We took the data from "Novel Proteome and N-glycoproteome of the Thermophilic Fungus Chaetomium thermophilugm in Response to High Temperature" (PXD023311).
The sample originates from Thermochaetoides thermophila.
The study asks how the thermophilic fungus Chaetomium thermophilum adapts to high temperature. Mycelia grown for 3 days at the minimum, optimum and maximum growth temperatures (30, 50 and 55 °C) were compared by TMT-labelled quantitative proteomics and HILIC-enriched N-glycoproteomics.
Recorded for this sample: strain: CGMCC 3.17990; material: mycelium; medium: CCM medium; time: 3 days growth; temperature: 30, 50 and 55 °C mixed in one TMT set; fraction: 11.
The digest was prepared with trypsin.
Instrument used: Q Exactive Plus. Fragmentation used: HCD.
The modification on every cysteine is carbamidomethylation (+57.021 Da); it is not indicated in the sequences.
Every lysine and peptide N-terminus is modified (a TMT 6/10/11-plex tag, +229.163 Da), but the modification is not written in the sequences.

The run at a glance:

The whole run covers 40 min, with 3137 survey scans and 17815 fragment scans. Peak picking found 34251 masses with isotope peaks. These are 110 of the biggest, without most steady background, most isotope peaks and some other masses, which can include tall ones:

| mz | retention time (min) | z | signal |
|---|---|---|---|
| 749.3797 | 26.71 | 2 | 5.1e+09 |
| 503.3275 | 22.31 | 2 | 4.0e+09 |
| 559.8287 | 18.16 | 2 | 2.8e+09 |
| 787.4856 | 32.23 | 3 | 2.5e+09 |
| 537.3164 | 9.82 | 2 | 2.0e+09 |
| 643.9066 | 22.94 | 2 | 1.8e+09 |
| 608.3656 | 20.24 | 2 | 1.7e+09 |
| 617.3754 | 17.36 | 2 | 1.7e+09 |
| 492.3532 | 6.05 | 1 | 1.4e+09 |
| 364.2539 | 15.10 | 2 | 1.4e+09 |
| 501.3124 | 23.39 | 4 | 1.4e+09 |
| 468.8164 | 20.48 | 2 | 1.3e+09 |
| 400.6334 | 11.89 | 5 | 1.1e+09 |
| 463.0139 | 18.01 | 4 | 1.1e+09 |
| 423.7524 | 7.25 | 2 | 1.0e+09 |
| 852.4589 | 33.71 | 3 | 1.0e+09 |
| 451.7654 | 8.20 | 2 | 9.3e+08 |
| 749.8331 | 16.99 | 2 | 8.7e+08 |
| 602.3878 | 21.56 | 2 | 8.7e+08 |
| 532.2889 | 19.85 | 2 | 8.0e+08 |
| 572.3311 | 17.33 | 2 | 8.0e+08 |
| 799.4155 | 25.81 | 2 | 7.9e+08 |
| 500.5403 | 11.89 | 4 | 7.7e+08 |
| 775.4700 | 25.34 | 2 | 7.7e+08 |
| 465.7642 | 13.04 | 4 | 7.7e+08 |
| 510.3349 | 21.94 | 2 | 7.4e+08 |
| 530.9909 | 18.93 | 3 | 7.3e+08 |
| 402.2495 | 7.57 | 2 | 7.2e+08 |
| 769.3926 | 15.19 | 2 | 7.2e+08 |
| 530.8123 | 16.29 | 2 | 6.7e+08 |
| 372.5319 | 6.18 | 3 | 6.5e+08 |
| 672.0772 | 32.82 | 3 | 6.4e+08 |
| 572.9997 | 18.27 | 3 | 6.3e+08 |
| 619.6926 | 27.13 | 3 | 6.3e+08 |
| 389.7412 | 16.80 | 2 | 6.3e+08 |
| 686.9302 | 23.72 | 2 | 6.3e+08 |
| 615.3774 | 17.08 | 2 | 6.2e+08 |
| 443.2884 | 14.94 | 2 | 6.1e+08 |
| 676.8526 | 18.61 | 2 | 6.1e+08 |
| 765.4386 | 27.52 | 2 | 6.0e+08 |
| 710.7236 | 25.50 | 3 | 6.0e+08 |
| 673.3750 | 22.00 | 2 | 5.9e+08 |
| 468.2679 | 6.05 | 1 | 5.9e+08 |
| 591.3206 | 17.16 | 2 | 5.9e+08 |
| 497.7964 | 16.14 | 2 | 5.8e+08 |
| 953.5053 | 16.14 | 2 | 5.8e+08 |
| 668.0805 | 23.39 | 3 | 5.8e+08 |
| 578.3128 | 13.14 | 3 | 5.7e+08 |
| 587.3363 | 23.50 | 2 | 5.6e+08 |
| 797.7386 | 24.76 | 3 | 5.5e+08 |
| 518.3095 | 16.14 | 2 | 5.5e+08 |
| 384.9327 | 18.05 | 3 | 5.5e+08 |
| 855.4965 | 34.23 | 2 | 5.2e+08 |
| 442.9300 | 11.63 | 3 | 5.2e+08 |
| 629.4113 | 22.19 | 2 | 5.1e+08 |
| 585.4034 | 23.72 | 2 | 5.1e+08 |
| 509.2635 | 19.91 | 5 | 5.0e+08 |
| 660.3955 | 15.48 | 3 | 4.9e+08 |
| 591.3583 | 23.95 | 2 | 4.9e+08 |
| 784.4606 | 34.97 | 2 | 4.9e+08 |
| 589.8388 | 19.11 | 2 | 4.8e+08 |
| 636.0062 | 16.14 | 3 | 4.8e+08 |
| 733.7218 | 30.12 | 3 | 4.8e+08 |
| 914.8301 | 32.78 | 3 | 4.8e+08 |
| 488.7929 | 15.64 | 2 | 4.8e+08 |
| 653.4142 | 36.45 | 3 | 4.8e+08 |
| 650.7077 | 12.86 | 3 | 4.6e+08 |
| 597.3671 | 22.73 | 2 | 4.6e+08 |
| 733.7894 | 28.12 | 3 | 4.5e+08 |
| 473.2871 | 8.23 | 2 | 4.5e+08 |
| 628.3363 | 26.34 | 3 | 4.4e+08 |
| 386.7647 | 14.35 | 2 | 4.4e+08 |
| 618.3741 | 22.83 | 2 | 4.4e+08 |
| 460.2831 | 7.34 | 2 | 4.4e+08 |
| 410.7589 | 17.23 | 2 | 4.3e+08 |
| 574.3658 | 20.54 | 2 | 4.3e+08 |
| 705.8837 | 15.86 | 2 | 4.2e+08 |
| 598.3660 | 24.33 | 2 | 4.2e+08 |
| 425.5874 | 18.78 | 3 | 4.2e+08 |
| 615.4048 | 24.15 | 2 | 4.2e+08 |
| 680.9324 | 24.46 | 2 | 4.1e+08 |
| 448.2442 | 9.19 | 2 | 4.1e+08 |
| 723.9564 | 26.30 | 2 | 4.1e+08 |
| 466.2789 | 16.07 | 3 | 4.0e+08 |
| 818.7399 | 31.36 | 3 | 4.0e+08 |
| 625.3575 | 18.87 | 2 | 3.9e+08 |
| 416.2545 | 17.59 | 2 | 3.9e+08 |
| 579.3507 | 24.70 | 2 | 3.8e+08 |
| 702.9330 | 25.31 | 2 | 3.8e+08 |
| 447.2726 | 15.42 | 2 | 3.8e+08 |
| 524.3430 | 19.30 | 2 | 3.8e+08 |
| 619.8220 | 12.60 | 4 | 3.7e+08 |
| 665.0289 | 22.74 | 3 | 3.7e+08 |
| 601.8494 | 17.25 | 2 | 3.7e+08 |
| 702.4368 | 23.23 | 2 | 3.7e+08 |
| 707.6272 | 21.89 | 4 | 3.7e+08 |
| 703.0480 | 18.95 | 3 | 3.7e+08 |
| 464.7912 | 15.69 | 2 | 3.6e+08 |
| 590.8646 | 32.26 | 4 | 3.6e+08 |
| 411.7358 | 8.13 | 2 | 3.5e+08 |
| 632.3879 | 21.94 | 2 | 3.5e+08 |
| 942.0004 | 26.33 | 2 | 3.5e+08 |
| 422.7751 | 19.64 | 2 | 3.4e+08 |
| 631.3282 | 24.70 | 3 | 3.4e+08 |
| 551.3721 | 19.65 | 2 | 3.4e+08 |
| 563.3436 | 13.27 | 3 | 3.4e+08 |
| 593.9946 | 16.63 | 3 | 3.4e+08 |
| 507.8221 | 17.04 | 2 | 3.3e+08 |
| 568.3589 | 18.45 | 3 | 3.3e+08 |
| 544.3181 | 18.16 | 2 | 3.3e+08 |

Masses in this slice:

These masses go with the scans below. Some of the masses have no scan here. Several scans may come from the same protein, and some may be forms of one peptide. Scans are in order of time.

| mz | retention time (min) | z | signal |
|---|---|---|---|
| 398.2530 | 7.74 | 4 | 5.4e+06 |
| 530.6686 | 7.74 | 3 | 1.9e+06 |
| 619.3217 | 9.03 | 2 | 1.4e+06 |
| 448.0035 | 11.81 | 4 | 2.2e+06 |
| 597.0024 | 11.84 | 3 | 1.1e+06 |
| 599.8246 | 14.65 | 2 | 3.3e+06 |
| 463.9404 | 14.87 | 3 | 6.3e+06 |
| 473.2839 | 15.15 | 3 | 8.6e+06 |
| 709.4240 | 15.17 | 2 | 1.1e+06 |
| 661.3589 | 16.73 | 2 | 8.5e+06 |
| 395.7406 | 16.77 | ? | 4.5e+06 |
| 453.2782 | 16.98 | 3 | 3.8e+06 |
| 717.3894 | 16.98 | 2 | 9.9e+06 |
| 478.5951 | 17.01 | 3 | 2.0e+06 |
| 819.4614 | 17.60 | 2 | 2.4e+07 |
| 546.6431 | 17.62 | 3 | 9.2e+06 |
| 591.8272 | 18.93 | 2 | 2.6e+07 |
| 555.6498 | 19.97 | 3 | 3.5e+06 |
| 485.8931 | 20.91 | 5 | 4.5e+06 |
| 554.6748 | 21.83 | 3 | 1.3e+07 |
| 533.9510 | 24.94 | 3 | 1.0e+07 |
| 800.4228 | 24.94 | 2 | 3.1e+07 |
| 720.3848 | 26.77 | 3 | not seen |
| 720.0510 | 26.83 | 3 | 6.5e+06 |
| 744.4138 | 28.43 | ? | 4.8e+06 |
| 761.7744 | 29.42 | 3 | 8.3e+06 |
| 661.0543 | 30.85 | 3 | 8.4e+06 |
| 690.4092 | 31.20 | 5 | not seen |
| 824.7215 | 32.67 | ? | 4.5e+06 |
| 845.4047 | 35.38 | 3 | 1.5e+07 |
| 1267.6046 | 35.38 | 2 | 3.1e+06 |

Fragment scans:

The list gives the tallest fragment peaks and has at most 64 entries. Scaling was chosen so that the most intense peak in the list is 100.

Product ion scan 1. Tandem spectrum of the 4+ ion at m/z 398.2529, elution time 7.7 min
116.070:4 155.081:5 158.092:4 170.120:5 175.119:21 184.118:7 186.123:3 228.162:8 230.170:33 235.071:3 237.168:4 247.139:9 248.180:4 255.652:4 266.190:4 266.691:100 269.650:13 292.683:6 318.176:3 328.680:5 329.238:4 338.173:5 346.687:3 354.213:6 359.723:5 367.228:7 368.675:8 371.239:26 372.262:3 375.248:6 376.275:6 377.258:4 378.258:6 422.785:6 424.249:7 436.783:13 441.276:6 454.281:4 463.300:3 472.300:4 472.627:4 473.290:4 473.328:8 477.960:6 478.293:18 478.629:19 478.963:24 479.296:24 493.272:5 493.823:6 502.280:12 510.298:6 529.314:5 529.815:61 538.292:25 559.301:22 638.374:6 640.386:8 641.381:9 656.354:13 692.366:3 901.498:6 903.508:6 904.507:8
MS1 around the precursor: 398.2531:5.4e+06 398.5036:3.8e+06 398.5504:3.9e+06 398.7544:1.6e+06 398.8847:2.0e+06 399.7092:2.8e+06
Candidates:
1) VKGEADKR	0.99
From: Brix domain-containing protein (CTHT_0004820, G0RXZ3, Chaetomium thermophilum)
Ions assigned: y2++ (266.691) | b6++ (529.815) | intact tag (230.170) | y1 (175.119) | b4++ (436.783) | y6 (904.507) | y4++ (359.723) | b5++ (472.300) | b1 (329.238) | b7+++ (472.627) | y1-NH3 (158.092) | b3++ (372.262) | b5-H2O++ (463.300)
Another precursor seems to contribute: HGNPGMPVR [z=3] - y3 (371.239) | b2 (424.249) | y4 (502.280) | b3 (538.292) | y5 (559.301) | y6 (656.354) | b5 (692.366)

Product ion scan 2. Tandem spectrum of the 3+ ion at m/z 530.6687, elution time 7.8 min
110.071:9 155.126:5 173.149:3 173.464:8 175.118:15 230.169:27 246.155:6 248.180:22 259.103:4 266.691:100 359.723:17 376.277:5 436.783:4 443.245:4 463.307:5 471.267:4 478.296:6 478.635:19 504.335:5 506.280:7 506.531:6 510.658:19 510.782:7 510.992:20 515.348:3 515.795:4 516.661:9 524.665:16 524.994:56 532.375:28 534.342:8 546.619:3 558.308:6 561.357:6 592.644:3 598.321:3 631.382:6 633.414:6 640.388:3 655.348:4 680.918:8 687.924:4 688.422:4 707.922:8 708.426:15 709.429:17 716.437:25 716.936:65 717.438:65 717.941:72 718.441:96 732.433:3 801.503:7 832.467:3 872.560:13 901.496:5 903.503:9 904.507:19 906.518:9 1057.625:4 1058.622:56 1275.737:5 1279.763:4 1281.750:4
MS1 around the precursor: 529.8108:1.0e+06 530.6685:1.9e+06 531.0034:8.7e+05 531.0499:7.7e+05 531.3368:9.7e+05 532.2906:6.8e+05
The same neutral mass as scan 1, at another charge and at about the same time. The peaks in common include scan 1's b4++, y1, y2++, y4++ and y6.
Candidates:
1) VKGEADKR	0.98
From: Brix domain-containing protein (CTHT_0004820, G0RXZ3, Chaetomium thermophilum)
Ions assigned: y2++ (266.691) | y4 (718.441) | b6 (1058.622) | prec-NH3+++ (524.994) | y2 (532.375) | intact tag (230.169) | y6 (904.507) | y4++ (359.723) | prec-H2O+++ (524.665) | y1 (175.118) | b4 (872.560) | y7++ (631.382) | b4++ (436.783) | y2-NH3 (515.348)

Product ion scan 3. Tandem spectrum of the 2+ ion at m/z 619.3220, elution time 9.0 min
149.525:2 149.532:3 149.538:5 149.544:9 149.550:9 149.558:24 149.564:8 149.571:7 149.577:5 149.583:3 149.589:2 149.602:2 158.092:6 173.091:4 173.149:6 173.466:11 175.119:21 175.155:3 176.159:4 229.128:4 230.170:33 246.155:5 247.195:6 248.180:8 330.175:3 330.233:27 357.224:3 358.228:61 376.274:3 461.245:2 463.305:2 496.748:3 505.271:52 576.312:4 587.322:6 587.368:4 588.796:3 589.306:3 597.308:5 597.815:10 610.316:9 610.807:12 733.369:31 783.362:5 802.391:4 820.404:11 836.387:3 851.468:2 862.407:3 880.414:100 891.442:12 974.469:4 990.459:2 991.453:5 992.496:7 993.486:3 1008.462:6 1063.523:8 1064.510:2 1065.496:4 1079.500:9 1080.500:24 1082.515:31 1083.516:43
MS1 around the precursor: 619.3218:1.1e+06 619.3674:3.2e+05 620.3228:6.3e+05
Candidates:
1) QPYDSATAR	0.98
From: Translation initiation factor IF-2, mitochondrial (CTHT_0017450, G0S2J5, Chaetomium thermophilum)
Ions assigned: y8 (880.414) | b1 (358.228) | y5 (505.271) | intact tag (230.170) | b4 (733.369) | a1 (330.233) | y1 (175.119) | b6 (891.442) | prec-NH3++ (610.807) | b5 (820.404) | prec-H2O++ (610.316) | b8 (1063.523) | y1-NH3 (158.092) | y2 (246.155) | y7 (783.362) | y2-NH3 (229.128) | b7-H2O (974.469) | int. AT (173.091) | b5-H2O (802.391) | y3-NH3 (330.175) | y8-H2O (862.407)

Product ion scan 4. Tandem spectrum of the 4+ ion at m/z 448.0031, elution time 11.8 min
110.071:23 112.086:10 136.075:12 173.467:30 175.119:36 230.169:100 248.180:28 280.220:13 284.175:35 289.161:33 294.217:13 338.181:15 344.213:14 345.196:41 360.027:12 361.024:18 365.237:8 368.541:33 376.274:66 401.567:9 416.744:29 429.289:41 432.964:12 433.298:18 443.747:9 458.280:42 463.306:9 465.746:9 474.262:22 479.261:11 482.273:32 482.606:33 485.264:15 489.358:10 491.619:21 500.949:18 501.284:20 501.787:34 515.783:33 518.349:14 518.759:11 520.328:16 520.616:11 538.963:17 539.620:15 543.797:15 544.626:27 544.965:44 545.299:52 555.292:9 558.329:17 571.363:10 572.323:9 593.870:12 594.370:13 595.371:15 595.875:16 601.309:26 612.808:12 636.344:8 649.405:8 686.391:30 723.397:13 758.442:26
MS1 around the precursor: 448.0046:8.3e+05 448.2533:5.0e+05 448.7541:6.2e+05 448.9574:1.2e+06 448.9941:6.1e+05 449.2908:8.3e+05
Candidates:
1) DILDRDGKENR	0.99
From: Uncharacterized protein (CTHT_0017440, G0S2J4, Chaetomium thermophilum)
Ions assigned: intact tag (230.169) | b2 (458.280) | b1 (345.196) | y1 (175.119) | y10+++ isotope (482.606) | y2 (289.161) | y7+++ (368.541) | y10+++ (482.273) | b4 (686.391) | y5++ (416.744) | y8-NH3++ (601.309) | y6++ (474.262) | b9+++ isotope (501.284) | b9+++ (500.949) | b10+++ (538.963) | y7-NH3++ (543.797) | b6++ (479.261) | imm(R-NH3) (112.086) | b3 (571.363) | y6-NH3++ (465.746) | prec-NH3++++ (443.747)

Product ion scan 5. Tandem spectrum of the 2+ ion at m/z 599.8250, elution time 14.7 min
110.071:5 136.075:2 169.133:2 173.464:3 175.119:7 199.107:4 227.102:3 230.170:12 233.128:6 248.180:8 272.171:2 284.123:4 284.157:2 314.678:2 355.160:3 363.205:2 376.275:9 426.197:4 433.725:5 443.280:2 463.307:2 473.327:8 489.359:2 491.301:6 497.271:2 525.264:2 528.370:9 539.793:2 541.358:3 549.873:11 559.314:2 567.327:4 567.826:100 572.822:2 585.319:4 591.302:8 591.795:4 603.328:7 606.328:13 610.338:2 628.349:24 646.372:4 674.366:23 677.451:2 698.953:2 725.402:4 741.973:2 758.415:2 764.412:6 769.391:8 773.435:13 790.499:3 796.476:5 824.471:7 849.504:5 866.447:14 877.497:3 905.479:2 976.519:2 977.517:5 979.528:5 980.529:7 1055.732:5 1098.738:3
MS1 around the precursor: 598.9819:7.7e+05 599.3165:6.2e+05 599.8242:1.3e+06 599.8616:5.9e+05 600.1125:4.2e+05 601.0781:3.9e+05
Candidates:
1) FTGTQIM(ox)R	0.90
From: Xylulose kinase (CTHT_0022560, G0S4E8, Chaetomium thermophilum)
Ions assigned: prec-CH4SO++ (567.826) | intact tag (230.170) | prec-NH3++ (591.302) | y1 (175.119) | b5 (764.412) | a6 (849.504) | b6 (877.497) | y7-CH4SO (758.415)

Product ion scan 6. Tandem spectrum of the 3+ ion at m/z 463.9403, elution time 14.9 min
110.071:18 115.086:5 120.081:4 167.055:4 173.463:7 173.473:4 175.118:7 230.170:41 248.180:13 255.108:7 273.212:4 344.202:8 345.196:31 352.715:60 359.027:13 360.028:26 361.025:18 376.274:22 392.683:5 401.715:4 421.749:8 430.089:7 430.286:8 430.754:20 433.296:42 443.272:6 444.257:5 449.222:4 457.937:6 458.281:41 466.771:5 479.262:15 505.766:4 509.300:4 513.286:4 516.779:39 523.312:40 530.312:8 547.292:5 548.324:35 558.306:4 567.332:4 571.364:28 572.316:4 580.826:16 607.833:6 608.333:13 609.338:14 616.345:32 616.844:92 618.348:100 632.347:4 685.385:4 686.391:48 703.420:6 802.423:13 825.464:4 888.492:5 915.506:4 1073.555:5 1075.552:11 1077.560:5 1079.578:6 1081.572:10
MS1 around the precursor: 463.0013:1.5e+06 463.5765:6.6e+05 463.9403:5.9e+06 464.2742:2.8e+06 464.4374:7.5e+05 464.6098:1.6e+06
Against scan 4, the neutral mass is about 399.18 Da lighter. The peaks in common include that scan's b1, b2, b3, b4 and b6++.
Candidates:
1) DILDRDGK	0.99
From: Uncharacterized protein (CTHT_0017440, G0S2J4, Chaetomium thermophilum)
Ions assigned: y4++ (352.715) | b4 (686.391) | y2 (433.296) | b2 (458.281) | intact tag (230.170) | y7++ (523.312) | y3 (548.324) | b1 (345.196) | b3 (571.364) | y1 (376.274) | b6++ (479.262) | y5-NH3 (802.423) | a2 (430.286) | y3-H2O (530.312) | y4-NH3++ (344.202) | b5++ (421.749) | prec-H2O+++ (457.937) | y6++ (466.771) | y6-NH3 (915.506) | b5-NH3 (825.464) | y5-NH3++ (401.715)

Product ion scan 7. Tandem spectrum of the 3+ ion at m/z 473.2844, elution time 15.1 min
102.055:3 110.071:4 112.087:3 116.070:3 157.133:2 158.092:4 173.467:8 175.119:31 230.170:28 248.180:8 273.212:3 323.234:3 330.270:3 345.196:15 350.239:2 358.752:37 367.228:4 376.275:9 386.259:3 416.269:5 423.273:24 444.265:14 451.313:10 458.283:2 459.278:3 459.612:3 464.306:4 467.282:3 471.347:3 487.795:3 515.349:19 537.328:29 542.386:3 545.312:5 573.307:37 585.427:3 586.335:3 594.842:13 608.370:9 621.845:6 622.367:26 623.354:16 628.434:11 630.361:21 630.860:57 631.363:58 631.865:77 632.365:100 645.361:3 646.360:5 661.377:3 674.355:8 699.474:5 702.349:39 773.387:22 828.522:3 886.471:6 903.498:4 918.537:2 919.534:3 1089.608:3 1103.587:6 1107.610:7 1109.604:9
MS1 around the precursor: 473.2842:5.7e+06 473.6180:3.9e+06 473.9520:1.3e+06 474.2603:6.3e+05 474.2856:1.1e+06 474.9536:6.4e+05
Candidates:
1) DVEEALKR	0.99
From: tRNA (adenine(58)-N(1))-methyltransferase catalytic subunit TRM61 (CTHT_0064980, G0SG44, Chaetomium thermophilum)
Ions assigned: b4 (702.349) | y4++ (358.752) | b3 (573.307) | y1 (175.119) | y7++ (537.328) | intact tag (230.170) | b7++ (622.367) | y5++ (423.273) | b5 (773.387) | y2-NH3 (515.349) | b1 (345.196) | b2 (444.265) | y3-NH3 (628.434) | a4 (674.355) | b6 (886.471) | y4-NH3 (699.474) | a3 (545.312) | a2 (416.269) | y1-NH3 (158.092) | y6++ (487.795) | imm(R-NH3) (112.087) | prec-H2O+++ (467.282) | imm(E) (102.055) | int. ALK (542.386) | y3++ (323.234) | y4-NH3++ (350.239)

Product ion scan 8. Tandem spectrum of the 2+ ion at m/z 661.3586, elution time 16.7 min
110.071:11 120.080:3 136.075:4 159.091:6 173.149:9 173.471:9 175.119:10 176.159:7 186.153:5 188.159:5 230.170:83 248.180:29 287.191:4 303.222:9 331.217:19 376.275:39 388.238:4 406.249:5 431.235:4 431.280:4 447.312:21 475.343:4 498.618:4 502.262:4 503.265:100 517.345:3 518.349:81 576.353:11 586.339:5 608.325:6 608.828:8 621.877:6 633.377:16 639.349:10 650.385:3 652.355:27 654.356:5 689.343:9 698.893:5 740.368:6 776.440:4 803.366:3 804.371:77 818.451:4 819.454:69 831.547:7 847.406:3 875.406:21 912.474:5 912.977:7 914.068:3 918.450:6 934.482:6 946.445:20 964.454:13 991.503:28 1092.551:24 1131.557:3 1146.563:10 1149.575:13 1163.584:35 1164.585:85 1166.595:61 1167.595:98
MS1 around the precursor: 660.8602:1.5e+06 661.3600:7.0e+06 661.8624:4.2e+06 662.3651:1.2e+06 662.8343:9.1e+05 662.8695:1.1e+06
Candidates:
1) TGDWDAAK	0.99
From: Tetratricopeptide repeat and J domain-containing co-chaperone DNJ1 (CTHT_0048310, G0SAZ2, Chaetomium thermophilum)
Ions assigned: b3 (503.265) | intact tag (230.170) | y3 (518.349) | b5 (804.371) | y5 (819.454) | y1 (376.275) | y7 (991.503) | prec-H2O++ (652.355) | b6 (875.406) | y2 (447.312) | b7 (946.445) | b1 (331.217) | y4 (633.377) | b4 (689.343) | a1 (303.222) | y6 (934.482) | a7 (918.450) | imm(W) (159.091) | b2 (388.238)

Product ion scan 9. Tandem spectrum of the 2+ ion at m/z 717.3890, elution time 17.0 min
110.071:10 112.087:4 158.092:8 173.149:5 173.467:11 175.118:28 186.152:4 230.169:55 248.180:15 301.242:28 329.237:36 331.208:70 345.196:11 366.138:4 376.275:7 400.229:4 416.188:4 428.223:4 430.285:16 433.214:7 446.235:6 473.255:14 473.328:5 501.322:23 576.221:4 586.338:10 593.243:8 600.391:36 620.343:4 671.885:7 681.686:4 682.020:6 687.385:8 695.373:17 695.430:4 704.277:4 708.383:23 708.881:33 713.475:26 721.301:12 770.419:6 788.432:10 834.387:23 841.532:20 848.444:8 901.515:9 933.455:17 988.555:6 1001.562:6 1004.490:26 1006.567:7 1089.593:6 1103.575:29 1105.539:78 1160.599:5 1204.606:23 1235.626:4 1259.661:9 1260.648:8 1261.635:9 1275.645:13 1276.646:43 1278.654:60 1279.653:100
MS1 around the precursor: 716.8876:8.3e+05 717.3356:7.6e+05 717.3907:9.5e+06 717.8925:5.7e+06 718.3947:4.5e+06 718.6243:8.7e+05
Candidates:
1) VTAVLQCSGNR	0.99
From: Nitrate reductase [NADPH] (CTHT_0018340, G0S2S8, Chaetomium thermophilum)
Ions assigned: y10 (1105.539) | intact tag (230.169) | b1 (329.237) | b4 (600.391) | prec-NH3++ (708.881) | y1 (175.118) | a1 (301.242) | b5 (713.475) | y9 (1004.490) | y7 (834.387) | b3 (501.322) | prec-H2O++ (708.383) | b6 (841.532) | y8 (933.455) | b2 (430.285) | y6 (721.301) | b10 (1259.661) | y5 (593.243) | y1-NH3 (158.092) | y4 (433.214) | b7 (1001.562) | a3 (473.328) | imm(R-NH3) (112.087) | y5-NH3 (576.221) | y4-NH3 (416.188) | y6-NH3 (704.277)

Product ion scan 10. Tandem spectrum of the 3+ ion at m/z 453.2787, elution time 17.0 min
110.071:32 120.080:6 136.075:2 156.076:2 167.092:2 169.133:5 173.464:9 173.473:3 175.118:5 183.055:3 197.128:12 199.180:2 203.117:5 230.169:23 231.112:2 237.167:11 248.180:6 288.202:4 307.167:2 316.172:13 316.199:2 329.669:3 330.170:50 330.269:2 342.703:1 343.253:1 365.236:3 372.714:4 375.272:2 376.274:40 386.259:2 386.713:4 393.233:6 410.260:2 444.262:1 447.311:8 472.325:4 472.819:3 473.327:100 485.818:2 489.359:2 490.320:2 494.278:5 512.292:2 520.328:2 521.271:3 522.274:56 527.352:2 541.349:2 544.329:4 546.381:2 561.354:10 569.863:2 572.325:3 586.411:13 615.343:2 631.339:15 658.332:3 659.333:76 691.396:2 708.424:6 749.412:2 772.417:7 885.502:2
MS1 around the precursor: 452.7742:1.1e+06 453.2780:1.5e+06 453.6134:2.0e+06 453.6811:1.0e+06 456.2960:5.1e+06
Candidates:
1) YEHILPK	0.99
From: Phosphatidylinositol 3-kinase VPS34 (CTHT_0013240, G0S1D8, Chaetomium thermophilum)
Ions assigned: y2 (473.327) | b3 (659.333) | b2 (522.274) | b3++ (330.170) | y1 (376.274) | imm(H) (110.071) | intact tag (230.169) | a3 (631.339) | y3 (586.411) | y2++ (237.167) | b4 (772.417) | b1 (393.233) | a2 (494.278) | b4++ (386.713) | a1 (365.236) | imm(Y) (136.075) | b5 (885.502)

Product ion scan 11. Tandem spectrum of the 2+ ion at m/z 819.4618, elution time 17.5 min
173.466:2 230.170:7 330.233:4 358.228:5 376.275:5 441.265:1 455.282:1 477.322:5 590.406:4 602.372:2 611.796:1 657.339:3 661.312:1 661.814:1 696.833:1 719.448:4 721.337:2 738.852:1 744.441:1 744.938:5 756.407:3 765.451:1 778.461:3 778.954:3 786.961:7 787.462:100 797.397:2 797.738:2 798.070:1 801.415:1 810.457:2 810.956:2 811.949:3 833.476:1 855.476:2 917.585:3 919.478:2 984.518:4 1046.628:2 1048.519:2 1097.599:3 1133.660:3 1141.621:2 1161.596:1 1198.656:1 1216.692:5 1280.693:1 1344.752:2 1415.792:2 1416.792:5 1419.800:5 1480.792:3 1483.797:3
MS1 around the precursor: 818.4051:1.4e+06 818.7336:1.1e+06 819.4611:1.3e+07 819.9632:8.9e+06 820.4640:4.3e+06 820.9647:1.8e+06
Candidates:
1) QM(ox)SEVVEITK	0.99
From: ATP synthase subunit 4 (CTHT_0003360, G0RZL3, Chaetomium thermophilum)
Ions assigned: prec-CH4SO++ (787.462) | intact tag (230.170) | b1 (358.228) | y1 (376.275) | y2 (477.322) | y9-CH4SO (1216.692) | b7-CH4SO (984.518) | y4 (719.448) | a1 (330.233) | y3 (590.406) | y6 (917.585) | y8 (1133.660) | b4-CH4SO (657.339) | b5-CH4SO (756.407) | b8-CH4SO (1097.599) | b6-CH4SO (855.476) | b7 (1048.519) | y7 (1046.628) | prec-H2O++ isotope (810.956) | prec-H2O++ (810.457) | b4 (721.337) | b6 (919.478) | b9-CH4SO (1198.656) | y9 (1280.693) | b8 (1161.596) | b2-CH4SO (441.265)

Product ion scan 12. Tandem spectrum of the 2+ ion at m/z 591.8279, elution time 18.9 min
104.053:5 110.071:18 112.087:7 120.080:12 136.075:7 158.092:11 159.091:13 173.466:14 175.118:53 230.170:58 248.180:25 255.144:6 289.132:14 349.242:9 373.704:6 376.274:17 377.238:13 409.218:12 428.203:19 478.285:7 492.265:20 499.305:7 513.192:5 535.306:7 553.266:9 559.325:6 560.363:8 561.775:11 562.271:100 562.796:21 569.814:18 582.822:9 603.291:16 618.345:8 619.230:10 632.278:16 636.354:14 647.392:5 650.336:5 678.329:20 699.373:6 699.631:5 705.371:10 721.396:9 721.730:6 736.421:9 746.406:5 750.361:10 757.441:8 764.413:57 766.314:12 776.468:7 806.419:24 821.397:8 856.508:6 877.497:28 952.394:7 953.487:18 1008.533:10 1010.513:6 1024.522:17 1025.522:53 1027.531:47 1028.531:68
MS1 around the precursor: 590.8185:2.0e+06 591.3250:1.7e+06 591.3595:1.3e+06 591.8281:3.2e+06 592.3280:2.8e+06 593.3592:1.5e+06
Compared with scan 5, this peptide measures about 15.99 Da lighter. The peaks in common include that scan's b5, b6 and y1.
Candidates:
1) FTGTQIMR	0.99
From: Xylulose kinase (CTHT_0022560, G0S4E8, Chaetomium thermophilum)
Ions assigned: intact tag (230.170) | b5 (764.413) | y1 (175.118) | b6 (877.497) | y7 (806.419) | b4 (636.354) | y2-NH3 (289.132) | b1 (377.238) | imm(F) (120.080) | y1-NH3 (158.092) | b7 (1008.533) | y6 (705.371) | prec-H2O++ (582.822) | a1 (349.242) | a5 (736.421) | b4-H2O (618.345) | b2 (478.285) | b3 (535.306) | imm(R-NH3) (112.087) | imm(M) (104.053) | b5-H2O (746.406)

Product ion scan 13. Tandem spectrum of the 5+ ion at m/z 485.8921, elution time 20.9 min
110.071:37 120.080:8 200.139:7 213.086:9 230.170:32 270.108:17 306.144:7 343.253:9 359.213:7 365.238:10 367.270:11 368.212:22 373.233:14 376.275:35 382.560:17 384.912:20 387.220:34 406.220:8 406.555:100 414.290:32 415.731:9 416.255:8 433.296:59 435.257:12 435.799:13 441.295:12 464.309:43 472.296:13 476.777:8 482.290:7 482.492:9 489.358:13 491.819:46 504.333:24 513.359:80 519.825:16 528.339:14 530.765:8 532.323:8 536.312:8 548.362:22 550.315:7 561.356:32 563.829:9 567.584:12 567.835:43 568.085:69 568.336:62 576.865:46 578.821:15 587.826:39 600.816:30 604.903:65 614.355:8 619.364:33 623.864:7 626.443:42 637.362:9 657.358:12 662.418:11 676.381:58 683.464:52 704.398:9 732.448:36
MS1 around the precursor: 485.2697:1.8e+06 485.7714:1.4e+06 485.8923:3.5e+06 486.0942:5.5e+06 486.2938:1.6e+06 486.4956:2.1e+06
Candidates:
1) ELFLHTFGVPQGHKK	0.99
From: Brix domain-containing protein (CTHT_0004820, G0RXZ3, Chaetomium thermophilum)
Ions assigned: y6++ (576.865) | y4++ (464.309) | b8++ (587.826) | imm(H) (110.071) | b4 (732.448) | y1 (376.275) | b3 (619.364) | intact tag (230.170) | y6+++ (384.912) | y5-NH3++ (519.825) | b8-H2O++ (578.821) | y5++ (528.339) | b2 (472.296) | y3++ (435.799) | b5++ (435.257) | y2++ (367.270) | prec-H2O^5 isotope (482.492) | b9++ (637.362) | b6-H2O++ (476.777) | imm(F) (120.080) | b1 (359.213) | int. TFG (306.144) | b7-H2O++ (550.315) | prec-H2O^5 (482.290)

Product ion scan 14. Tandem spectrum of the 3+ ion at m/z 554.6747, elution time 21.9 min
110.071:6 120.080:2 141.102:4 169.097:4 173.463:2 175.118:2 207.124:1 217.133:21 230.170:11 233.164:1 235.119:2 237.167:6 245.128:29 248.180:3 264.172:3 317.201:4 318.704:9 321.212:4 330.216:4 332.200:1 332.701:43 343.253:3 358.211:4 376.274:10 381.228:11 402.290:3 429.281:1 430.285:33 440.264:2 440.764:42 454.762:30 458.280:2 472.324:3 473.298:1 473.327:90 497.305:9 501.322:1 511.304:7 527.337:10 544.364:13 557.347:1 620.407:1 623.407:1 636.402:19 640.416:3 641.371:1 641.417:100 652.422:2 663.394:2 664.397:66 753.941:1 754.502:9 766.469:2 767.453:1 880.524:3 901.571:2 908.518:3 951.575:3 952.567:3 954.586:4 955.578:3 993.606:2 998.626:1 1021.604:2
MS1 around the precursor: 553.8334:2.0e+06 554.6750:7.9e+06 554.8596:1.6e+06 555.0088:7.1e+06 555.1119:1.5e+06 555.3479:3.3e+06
Candidates:
1) SLPHPFIPAPK	0.99
From: Uncharacterized protein (CTHT_0017440, G0S2J4, Chaetomium thermophilum)
Ions assigned: y4 (641.417) | y2 (473.327) | b4 (664.397) | b4++ (332.701) | b2 (430.285) | b6++ (454.762) | int. PF (245.128) | int. PF-CO (217.133) | a4 (636.402) | y3 (544.364) | intact tag (230.170) | b5++ (381.228) | y1 (376.274) | b3 (527.337) | y5 (754.502) | b7++ (511.304) | imm(H) (110.071) | y2++ (237.167) | int. PA (169.097) | int. PFI (358.211) | int. PA-CO (141.102) | b1 (317.201) | y4++ (321.212) | y3-NH3++ (264.172) | b6 (908.518) | a6 (880.524) | a2 (402.290) | a7 (993.606) | y6 (901.571) | int. PH (235.119) | b7 (1021.604) | imm(F) (120.080) | y7 (998.626) | int. PH-CO (207.124) | y4-H2O (623.407)

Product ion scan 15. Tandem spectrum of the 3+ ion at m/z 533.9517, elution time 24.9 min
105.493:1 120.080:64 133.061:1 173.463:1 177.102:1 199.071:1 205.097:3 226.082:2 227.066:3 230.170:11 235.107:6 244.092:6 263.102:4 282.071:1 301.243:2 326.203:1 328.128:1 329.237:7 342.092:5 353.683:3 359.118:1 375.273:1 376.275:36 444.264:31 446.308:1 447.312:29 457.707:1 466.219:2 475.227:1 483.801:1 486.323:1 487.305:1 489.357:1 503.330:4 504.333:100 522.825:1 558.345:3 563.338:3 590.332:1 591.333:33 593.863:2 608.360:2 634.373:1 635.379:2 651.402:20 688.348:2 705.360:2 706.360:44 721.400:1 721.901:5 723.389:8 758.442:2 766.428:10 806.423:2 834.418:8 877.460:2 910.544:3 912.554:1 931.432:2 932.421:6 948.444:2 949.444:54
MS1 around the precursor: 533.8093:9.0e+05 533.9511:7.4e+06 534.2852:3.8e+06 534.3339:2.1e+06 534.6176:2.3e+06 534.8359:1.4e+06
Candidates:
1) VDFDQDFGAK	0.99
From: Xylulose kinase (CTHT_0022560, G0S4E8, Chaetomium thermophilum)
Ions assigned: y3 (504.333) | imm(F) (120.080) | b6 (949.444) | b4 (706.360) | y1 (376.275) | b3 (591.333) | b2 (444.264) | y2 (447.312) | y4 (651.402) | intact tag (230.170) | y5 (766.428) | b5 (834.418) | b1 (329.237) | int. DF-CO (235.107) | b6-NH3 (932.421) | int. DQ (244.092) | int. DF (263.102) | a3 (563.338) | int. FG (205.097) | y6-NH3 (877.460) | a1 (301.243) | b6-H2O (931.432) | a5 (806.423) | b4-H2O (688.348) | int. FG-CO (177.102) | y3-H2O (486.323) | int. DQD (359.118) | y3-NH3 (487.305) | y4++ (326.203) | y4-NH3 (634.373)

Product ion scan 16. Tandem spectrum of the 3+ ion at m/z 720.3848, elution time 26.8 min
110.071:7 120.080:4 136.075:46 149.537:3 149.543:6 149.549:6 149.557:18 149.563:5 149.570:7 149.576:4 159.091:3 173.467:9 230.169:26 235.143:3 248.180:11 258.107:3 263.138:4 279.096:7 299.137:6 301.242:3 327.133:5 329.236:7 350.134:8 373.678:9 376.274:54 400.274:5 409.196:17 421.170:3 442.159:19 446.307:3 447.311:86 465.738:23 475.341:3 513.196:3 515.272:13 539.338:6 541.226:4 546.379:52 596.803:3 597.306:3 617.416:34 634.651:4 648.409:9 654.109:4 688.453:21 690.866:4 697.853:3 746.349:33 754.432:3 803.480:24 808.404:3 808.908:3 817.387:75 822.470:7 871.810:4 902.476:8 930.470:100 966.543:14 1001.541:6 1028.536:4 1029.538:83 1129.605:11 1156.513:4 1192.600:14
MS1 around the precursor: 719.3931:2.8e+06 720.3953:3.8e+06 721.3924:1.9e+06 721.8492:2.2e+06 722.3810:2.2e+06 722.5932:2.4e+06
Candidates:
1) GETNDALVYYDAAVAK with an M+1 precursor	0.99
From: Tetratricopeptide repeat and J domain-containing co-chaperone DNJ1 (CTHT_0048310, G0SAZ2, Chaetomium thermophilum)
Ions assigned: b7 (930.470) | y2 (447.311) | b8 (1029.538) | b6 (817.387) | y1 (376.274) | y3 (546.379) | imm(Y) (136.075) | y4 (617.416) | b5 (746.349) | intact tag (230.169) | y6 (803.480) | y5 (688.453) | int. YYD (442.159) | y7 (966.543) | b9 (1192.600) | y8 (1129.605) | int. YDA (350.134) | a7 (902.476) | int. YD (279.096) | a8 (1001.541) | int. YY-CO (299.137) | int. YY (327.133) | int. VY (263.138) | int. VYYD (541.226) | int. DAA (258.107) | int. VY-CO (235.143) | int. YYDA (513.196) | int. YDAA (421.170)

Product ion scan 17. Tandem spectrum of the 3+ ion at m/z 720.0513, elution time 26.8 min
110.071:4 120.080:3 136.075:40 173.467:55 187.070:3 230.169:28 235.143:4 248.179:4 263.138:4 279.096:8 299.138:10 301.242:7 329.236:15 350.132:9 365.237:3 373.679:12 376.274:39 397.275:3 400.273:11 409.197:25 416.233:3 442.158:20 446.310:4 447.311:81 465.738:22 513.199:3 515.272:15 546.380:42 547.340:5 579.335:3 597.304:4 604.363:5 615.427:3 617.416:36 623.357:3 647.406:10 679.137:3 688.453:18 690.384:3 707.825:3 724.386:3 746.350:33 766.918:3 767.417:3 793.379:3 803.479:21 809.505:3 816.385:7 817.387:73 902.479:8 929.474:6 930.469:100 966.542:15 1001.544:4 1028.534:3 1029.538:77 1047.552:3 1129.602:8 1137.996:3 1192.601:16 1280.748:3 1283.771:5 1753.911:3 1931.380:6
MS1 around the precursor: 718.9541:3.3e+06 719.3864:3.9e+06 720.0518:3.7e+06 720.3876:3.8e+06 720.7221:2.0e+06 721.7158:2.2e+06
Candidates:
1) GETNDALVYYDAAVAK	0.99
From: Tetratricopeptide repeat and J domain-containing co-chaperone DNJ1 (CTHT_0048310, G0SAZ2, Chaetomium thermophilum)
Ions assigned: b7 (930.469) | y2 (447.311) | b8 (1029.538) | b6 (817.387) | y3 (546.380) | imm(Y) (136.075) | y1 (376.274) | y4 (617.416) | b5 (746.350) | intact tag (230.169) | y6 (803.479) | int. YYD (442.158) | y5 (688.453) | b9 (1192.601) | y7 (966.542) | int. YDA (350.132) | y8 (1129.602) | int. YD (279.096) | a7 (902.479) | int. VY-CO (235.143) | a8 (1001.544) | int. VY (263.138) | b2 (416.233) | int. DA (187.070) | int. YYDA (513.199)

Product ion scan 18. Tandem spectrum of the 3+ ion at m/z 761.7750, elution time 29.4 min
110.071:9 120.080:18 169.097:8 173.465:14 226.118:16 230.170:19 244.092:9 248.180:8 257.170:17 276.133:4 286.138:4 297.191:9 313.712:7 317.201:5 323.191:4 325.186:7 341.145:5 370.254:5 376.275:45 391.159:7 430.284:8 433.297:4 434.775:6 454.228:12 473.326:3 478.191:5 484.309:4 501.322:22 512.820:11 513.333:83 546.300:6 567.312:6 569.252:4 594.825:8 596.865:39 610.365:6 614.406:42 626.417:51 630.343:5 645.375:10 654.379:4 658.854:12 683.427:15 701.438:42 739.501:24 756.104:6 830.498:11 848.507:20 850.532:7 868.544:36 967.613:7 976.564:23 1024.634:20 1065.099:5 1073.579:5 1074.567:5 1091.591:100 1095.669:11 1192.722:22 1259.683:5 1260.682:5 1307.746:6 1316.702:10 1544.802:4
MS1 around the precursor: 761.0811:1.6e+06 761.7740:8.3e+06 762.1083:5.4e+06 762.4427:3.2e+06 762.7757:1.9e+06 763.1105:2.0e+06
Candidates:
1) SLALSFQDPAGVEILHK	0.99
From: PHD-type domain-containing protein (CTHT_0034950, G0S6H6, Chaetomium thermophilum)
Ions assigned: b8 (1091.591) | y2 (513.333) | y3 (626.417) | y1 (376.275) | b5 (701.438) | b4 (614.406) | y9++ (596.865) | y5 (868.544) | y4 (739.501) | b7 (976.564) | y9 (1192.722) | b3 (501.322) | y7 (1024.634) | b6 (848.507) | intact tag (230.170) | imm(F) (120.080) | y2++ (257.170) | int. PAG (226.118) | b5-H2O (683.427) | int. PAGVE (454.228) | b6-H2O (830.498) | y8 (1095.669) | y7++ (512.820) | b11 (1316.702) | y10-H2O++ (645.375) | int. QD (244.092) | imm(H) (110.071) | b2 (430.284) | int. PA (169.097) | y5-H2O (850.532) | int. FQD (391.159) | int. PAGV (325.186) | y3++ (313.712) | y6 (967.613) | int. PAGVEI (567.312) | y10 (1307.746) | y5++ (434.775) | prec-NH3+++ (756.104) | b8-NH3 (1074.567) | b10 isotope (1260.682) | b1 (317.201) | b10 (1259.683) | y4++ (370.254) | int. SFQD (478.191) | int. QDP (341.145) | b8-H2O (1073.579) | b13 (1544.802) | y6++ (484.309) | int. GVE (286.138) | y10++ (654.379) | int. FQ (276.133) | a3 (473.326)

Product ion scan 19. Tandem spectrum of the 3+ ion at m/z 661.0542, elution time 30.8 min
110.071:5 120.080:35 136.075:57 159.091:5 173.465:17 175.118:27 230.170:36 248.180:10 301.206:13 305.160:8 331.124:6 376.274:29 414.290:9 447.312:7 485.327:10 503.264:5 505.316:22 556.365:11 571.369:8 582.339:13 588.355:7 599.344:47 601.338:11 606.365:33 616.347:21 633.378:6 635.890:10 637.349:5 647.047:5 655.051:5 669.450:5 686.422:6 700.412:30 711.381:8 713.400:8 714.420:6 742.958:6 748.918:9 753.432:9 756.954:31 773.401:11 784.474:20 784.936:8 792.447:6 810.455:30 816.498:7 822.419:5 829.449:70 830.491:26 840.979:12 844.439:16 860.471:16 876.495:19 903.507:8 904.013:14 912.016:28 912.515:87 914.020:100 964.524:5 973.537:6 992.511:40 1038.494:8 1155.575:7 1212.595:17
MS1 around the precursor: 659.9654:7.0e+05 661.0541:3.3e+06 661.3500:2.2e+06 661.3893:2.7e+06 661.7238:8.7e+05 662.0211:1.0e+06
Candidates:
1) ALAALDKEELFFR	0.99
From: Uncharacterized protein (CTHT_0017440, G0S2J4, Chaetomium thermophilum)
Ions assigned: y7++ (599.344) | intact tag (230.170) | imm(F) (120.080) | b10++ (756.954) | b9++ (700.412) | y1 (175.118) | b11++ (830.491) | int. KEE (616.347) | b6 (784.474) | b1 (301.206) | y4 (582.339) | y12++ (840.979) | b4 (556.365) | b8++ (635.890) | b3 (485.327) | b2 (414.290) | y10++ (748.918) | y5 (711.381) | y2-NH3 (305.160) | y9++ (713.400) | b7++ (571.369) | prec-H2O+++ (655.051) | b5 (669.450) | y6-H2O (822.419)

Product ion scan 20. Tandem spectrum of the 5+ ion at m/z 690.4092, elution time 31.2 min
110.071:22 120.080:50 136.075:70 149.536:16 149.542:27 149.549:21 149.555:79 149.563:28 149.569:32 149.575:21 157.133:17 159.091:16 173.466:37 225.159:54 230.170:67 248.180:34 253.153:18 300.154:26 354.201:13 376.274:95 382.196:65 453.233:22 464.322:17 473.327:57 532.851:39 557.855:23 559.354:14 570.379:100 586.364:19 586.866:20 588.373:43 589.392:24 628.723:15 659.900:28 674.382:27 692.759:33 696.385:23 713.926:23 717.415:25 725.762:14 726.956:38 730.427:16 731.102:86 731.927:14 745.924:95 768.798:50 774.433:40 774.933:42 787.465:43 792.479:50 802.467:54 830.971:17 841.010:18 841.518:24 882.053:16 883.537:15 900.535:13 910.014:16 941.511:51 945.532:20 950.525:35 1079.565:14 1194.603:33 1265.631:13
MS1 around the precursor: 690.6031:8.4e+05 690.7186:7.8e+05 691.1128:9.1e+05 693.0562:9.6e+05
Candidates:
1) KPM(ox)AIVGFN(deam)GLYDLAGFIHKPPK with an M+1 precursor	0.90
From: Kynurenine formamidase (CTHT_0015770, G0S228, Chaetomium thermophilum)
Ions assigned: y3 (570.379) | b10++ (745.924) | y1 (376.274) | imm(Y) (136.075) | intact tag (230.170) | y2 (473.327) | b11++ (802.467) | b13++ (941.511) | imm(F) (120.080) | y5++ (532.851) | y9++ (726.956) | b8++ (659.900) | int. DLA (300.154) | b9++ (717.415) | y11++ isotope (841.518) | y6++ (589.392) | b6++ (557.855) | imm(H) (110.071) | b7++ isotope (586.866) | b7++ (586.364) | y11++ (841.010) | y4++ (464.322)

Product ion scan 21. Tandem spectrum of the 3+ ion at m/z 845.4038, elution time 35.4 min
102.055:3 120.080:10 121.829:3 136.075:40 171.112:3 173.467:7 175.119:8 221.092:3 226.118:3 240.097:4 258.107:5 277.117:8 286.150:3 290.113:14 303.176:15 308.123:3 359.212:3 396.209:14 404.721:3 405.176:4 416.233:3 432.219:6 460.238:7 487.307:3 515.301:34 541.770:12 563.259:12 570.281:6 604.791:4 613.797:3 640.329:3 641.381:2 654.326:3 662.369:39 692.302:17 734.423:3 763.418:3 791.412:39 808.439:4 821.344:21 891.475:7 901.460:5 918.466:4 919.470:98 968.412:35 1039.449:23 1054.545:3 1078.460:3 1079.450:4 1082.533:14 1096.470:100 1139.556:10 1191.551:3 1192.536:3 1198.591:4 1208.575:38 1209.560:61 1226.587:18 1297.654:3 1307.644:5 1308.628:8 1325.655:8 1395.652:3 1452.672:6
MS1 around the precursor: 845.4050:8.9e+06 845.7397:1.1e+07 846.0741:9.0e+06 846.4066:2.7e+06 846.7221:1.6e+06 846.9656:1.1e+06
Candidates:
1) EGVFEQYGSVLGAFEEMEQR	0.99
From: Xylulose kinase (CTHT_0022560, G0S4E8, Chaetomium thermophilum)
Ions assigned: y9 (1096.470) | b6 (919.470) | y10 (1209.560) | imm(Y) (136.075) | b5 (791.412) | b4 (662.369) | b9-H2O (1208.575) | y7 (968.412) | b3 (515.301) | y8 (1039.449) | y6 (821.344) | b9 (1226.587) | y5 (692.302) | y2 (303.176) | int. YGS-H2O (290.113) | b7 (1082.533) | y4 (563.259) | imm(F) (120.080) | b8 (1139.556) | y1 (175.119) | y11 (1308.628) | int. FE (277.117) | b10 (1325.655) | a6 (891.475) | y3 (432.219) | y13 (1452.672) | b6-H2O (901.460) | int. EQ (258.107) | b10-H2O (1307.644) | int. FEQ (405.176) | int. EQ-H2O (240.097) | a9 (1198.591) | y9-NH3 (1079.450) | y10-H2O (1191.551) | imm(E) (102.055) | a5 (763.418) | int. YG (221.092) | a3 (487.307) | y12 (1395.652) | int. LG (171.112) | y9-H2O (1078.460) | y2-NH3 (286.150) | b2 (416.233) | int. YGS (308.123) | a10 (1297.654) | y10-NH3 (1192.536) | b1 (359.212) | a7 (1054.545)

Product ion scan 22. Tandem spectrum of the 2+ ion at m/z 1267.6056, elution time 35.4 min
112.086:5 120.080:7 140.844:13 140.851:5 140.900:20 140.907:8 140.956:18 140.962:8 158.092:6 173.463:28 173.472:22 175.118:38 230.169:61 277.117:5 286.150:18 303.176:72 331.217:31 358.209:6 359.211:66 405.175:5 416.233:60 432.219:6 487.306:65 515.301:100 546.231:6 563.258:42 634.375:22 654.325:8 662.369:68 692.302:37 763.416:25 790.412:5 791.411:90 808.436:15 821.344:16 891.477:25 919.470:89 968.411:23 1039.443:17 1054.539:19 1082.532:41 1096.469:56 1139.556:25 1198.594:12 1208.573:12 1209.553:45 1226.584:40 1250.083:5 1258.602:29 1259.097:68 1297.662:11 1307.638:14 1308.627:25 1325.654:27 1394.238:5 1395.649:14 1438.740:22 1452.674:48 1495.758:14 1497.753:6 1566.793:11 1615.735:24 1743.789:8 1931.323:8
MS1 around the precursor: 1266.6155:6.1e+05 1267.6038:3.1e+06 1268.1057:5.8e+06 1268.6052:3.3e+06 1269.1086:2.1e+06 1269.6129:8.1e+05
Same neutral mass as scan 21, at another charge and at about the same time. Shared peaks include that scan's y6, y7, y8, y9, y10, y11, y12 and y13.
Candidates:
1) EGVFEQYGSVLGAFEEMEQR	0.99
From: Xylulose kinase (CTHT_0022560, G0S4E8, Chaetomium thermophilum)
Ions assigned: b3 (515.301) | b5 (791.411) | b6 (919.470) | y2 (303.176) | prec-NH3++ (1259.097) | b4 (662.369) | b1 (359.211) | a3 (487.306) | intact tag (230.169) | b2 (416.233) | y9 (1096.469) | y13 (1452.674) | y10 (1209.553) | y4 (563.258) | b7 (1082.532) | b9 (1226.584) | y1 (175.118) | y5 (692.302) | a1 (331.217) | prec-H2O++ (1258.602) | b10 (1325.654) | a5 (763.416) | b8 (1139.556) | a6 (891.477) | y11 (1308.627) | y14 (1615.735) | y7 (968.411) | b11 (1438.740) | a4 (634.375) | a7 (1054.539) | y2-NH3 (286.150) | y8 (1039.443) | y6 (821.344) | b10-H2O (1307.638) | b12 (1495.758) | y12 (1395.649) | b9-H2O (1208.573) | a9 (1198.594) | b13 (1566.793) | a10 (1297.662) | y15 (1743.789) | imm(F) (120.080) | y1-NH3 (158.092) | y3 (432.219) | y4-NH3 (546.231) | int. FE (277.117) | imm(R-NH3) (112.086) | int. FEQ (405.175)

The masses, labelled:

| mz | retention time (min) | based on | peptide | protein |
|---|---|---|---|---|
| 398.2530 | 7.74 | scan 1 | VKGEADKR | Brix domain-containing protein (G0RXZ3) |
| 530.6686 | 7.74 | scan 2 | VKGEADKR | Brix domain-containing protein (G0RXZ3) |
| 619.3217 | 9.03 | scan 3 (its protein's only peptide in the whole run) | QPYDSATAR | Translation initiation factor IF-2, mitochondrial (G0S2J5) (rests on one peptide) |
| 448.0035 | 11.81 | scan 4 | DILDRDGKENR | Uncharacterized protein (G0S2J4) |
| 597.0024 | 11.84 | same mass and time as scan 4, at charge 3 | DILDRDGKENR | Uncharacterized protein (G0S2J4) |
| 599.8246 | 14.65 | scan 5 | FTGTQIM(ox)R | Xylulose kinase (G0S4E8) |
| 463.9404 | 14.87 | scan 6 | DILDRDGK | Uncharacterized protein (G0S2J4) |
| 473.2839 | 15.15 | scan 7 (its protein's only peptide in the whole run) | DVEEALKR | tRNA (adenine(58)-N(1))-methyltransferase catalytic subunit TRM61 (G0SG44) (rests on one peptide) |
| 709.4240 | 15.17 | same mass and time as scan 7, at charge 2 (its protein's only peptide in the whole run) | DVEEALKR | tRNA (adenine(58)-N(1))-methyltransferase catalytic subunit TRM61 (G0SG44) (rests on one peptide) |
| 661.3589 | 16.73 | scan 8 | TGDWDAAK | Tetratricopeptide repeat and J domain-containing co-chaperone DNJ1 (G0SAZ2) |
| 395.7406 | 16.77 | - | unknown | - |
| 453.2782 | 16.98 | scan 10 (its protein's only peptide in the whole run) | YEHILPK | Phosphatidylinositol 3-kinase VPS34 (G0S1D8) (rests on one peptide) |
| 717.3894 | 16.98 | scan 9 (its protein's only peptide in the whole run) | VTAVLQCSGNR | Nitrate reductase [NADPH] (G0S2S8) (rests on one peptide) |
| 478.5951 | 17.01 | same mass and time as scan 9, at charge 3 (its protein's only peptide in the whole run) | VTAVLQCSGNR | Nitrate reductase [NADPH] (G0S2S8) (rests on one peptide) |
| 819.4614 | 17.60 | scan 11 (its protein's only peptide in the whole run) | QM(ox)SEVVEITK | ATP synthase subunit 4 (G0RZL3) (rests on one peptide) |
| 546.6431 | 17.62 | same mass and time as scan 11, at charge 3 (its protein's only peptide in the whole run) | QM(ox)SEVVEITK | ATP synthase subunit 4 (G0RZL3) (rests on one peptide) |
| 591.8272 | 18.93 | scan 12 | FTGTQIMR | Xylulose kinase (G0S4E8) |
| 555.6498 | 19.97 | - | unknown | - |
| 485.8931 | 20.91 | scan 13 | ELFLHTFGVPQGHKK | Brix domain-containing protein (G0RXZ3) |
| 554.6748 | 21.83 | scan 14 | SLPHPFIPAPK | Uncharacterized protein (G0S2J4) |
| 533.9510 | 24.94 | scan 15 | VDFDQDFGAK | Xylulose kinase (G0S4E8) |
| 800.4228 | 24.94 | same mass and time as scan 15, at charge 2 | VDFDQDFGAK | Xylulose kinase (G0S4E8) |
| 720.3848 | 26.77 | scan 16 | GETNDALVYYDAAVAK with an M+1 precursor | Tetratricopeptide repeat and J domain-containing co-chaperone DNJ1 (G0SAZ2) |
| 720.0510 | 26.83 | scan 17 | GETNDALVYYDAAVAK | Tetratricopeptide repeat and J domain-containing co-chaperone DNJ1 (G0SAZ2) |
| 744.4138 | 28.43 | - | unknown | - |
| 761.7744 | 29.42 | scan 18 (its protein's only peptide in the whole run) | SLALSFQDPAGVEILHK | PHD-type domain-containing protein (G0S6H6) (rests on one peptide) |
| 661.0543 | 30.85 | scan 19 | ALAALDKEELFFR | Uncharacterized protein (G0S2J4) |
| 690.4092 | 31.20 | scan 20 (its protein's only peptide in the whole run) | KPM(ox)AIVGFN(deam)GLYDLAGFIHKPPK with an M+1 precursor | Kynurenine formamidase (G0S228) (rests on one peptide) |
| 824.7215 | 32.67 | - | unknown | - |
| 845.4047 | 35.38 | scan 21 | EGVFEQYGSVLGAFEEMEQR | Xylulose kinase (G0S4E8) |
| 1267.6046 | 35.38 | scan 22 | EGVFEQYGSVLGAFEEMEQR | Xylulose kinase (G0S4E8) |

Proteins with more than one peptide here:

- Scans 1, 2 and 13: 2 peptides of Brix domain-containing protein (CTHT_0004820, G0RXZ3, Chaetomium thermophilum). These scans cover residues 157-171 and 202-209 of its 316 residues.
- Scans 4, 6, 14 and 19: 4 peptides of Uncharacterized protein (CTHT_0017440, G0S2J4, Chaetomium thermophilum). These scans cover residues 25-35, 193-203 and 298-310 of its 365 residues.
- Scans 5, 12, 15, 21 and 22: 3 peptides of Xylulose kinase (CTHT_0022560, G0S4E8, Chaetomium thermophilum). These scans cover residues 34-43, 169-176 and 546-565 of its 573 residues.
- Scans 8, 16 and 17: 2 peptides of Tetratricopeptide repeat and J domain-containing co-chaperone DNJ1 (CTHT_0048310, G0SAZ2, Chaetomium thermophilum). These scans cover residues 49-64 and 116-123 of its 526 residues.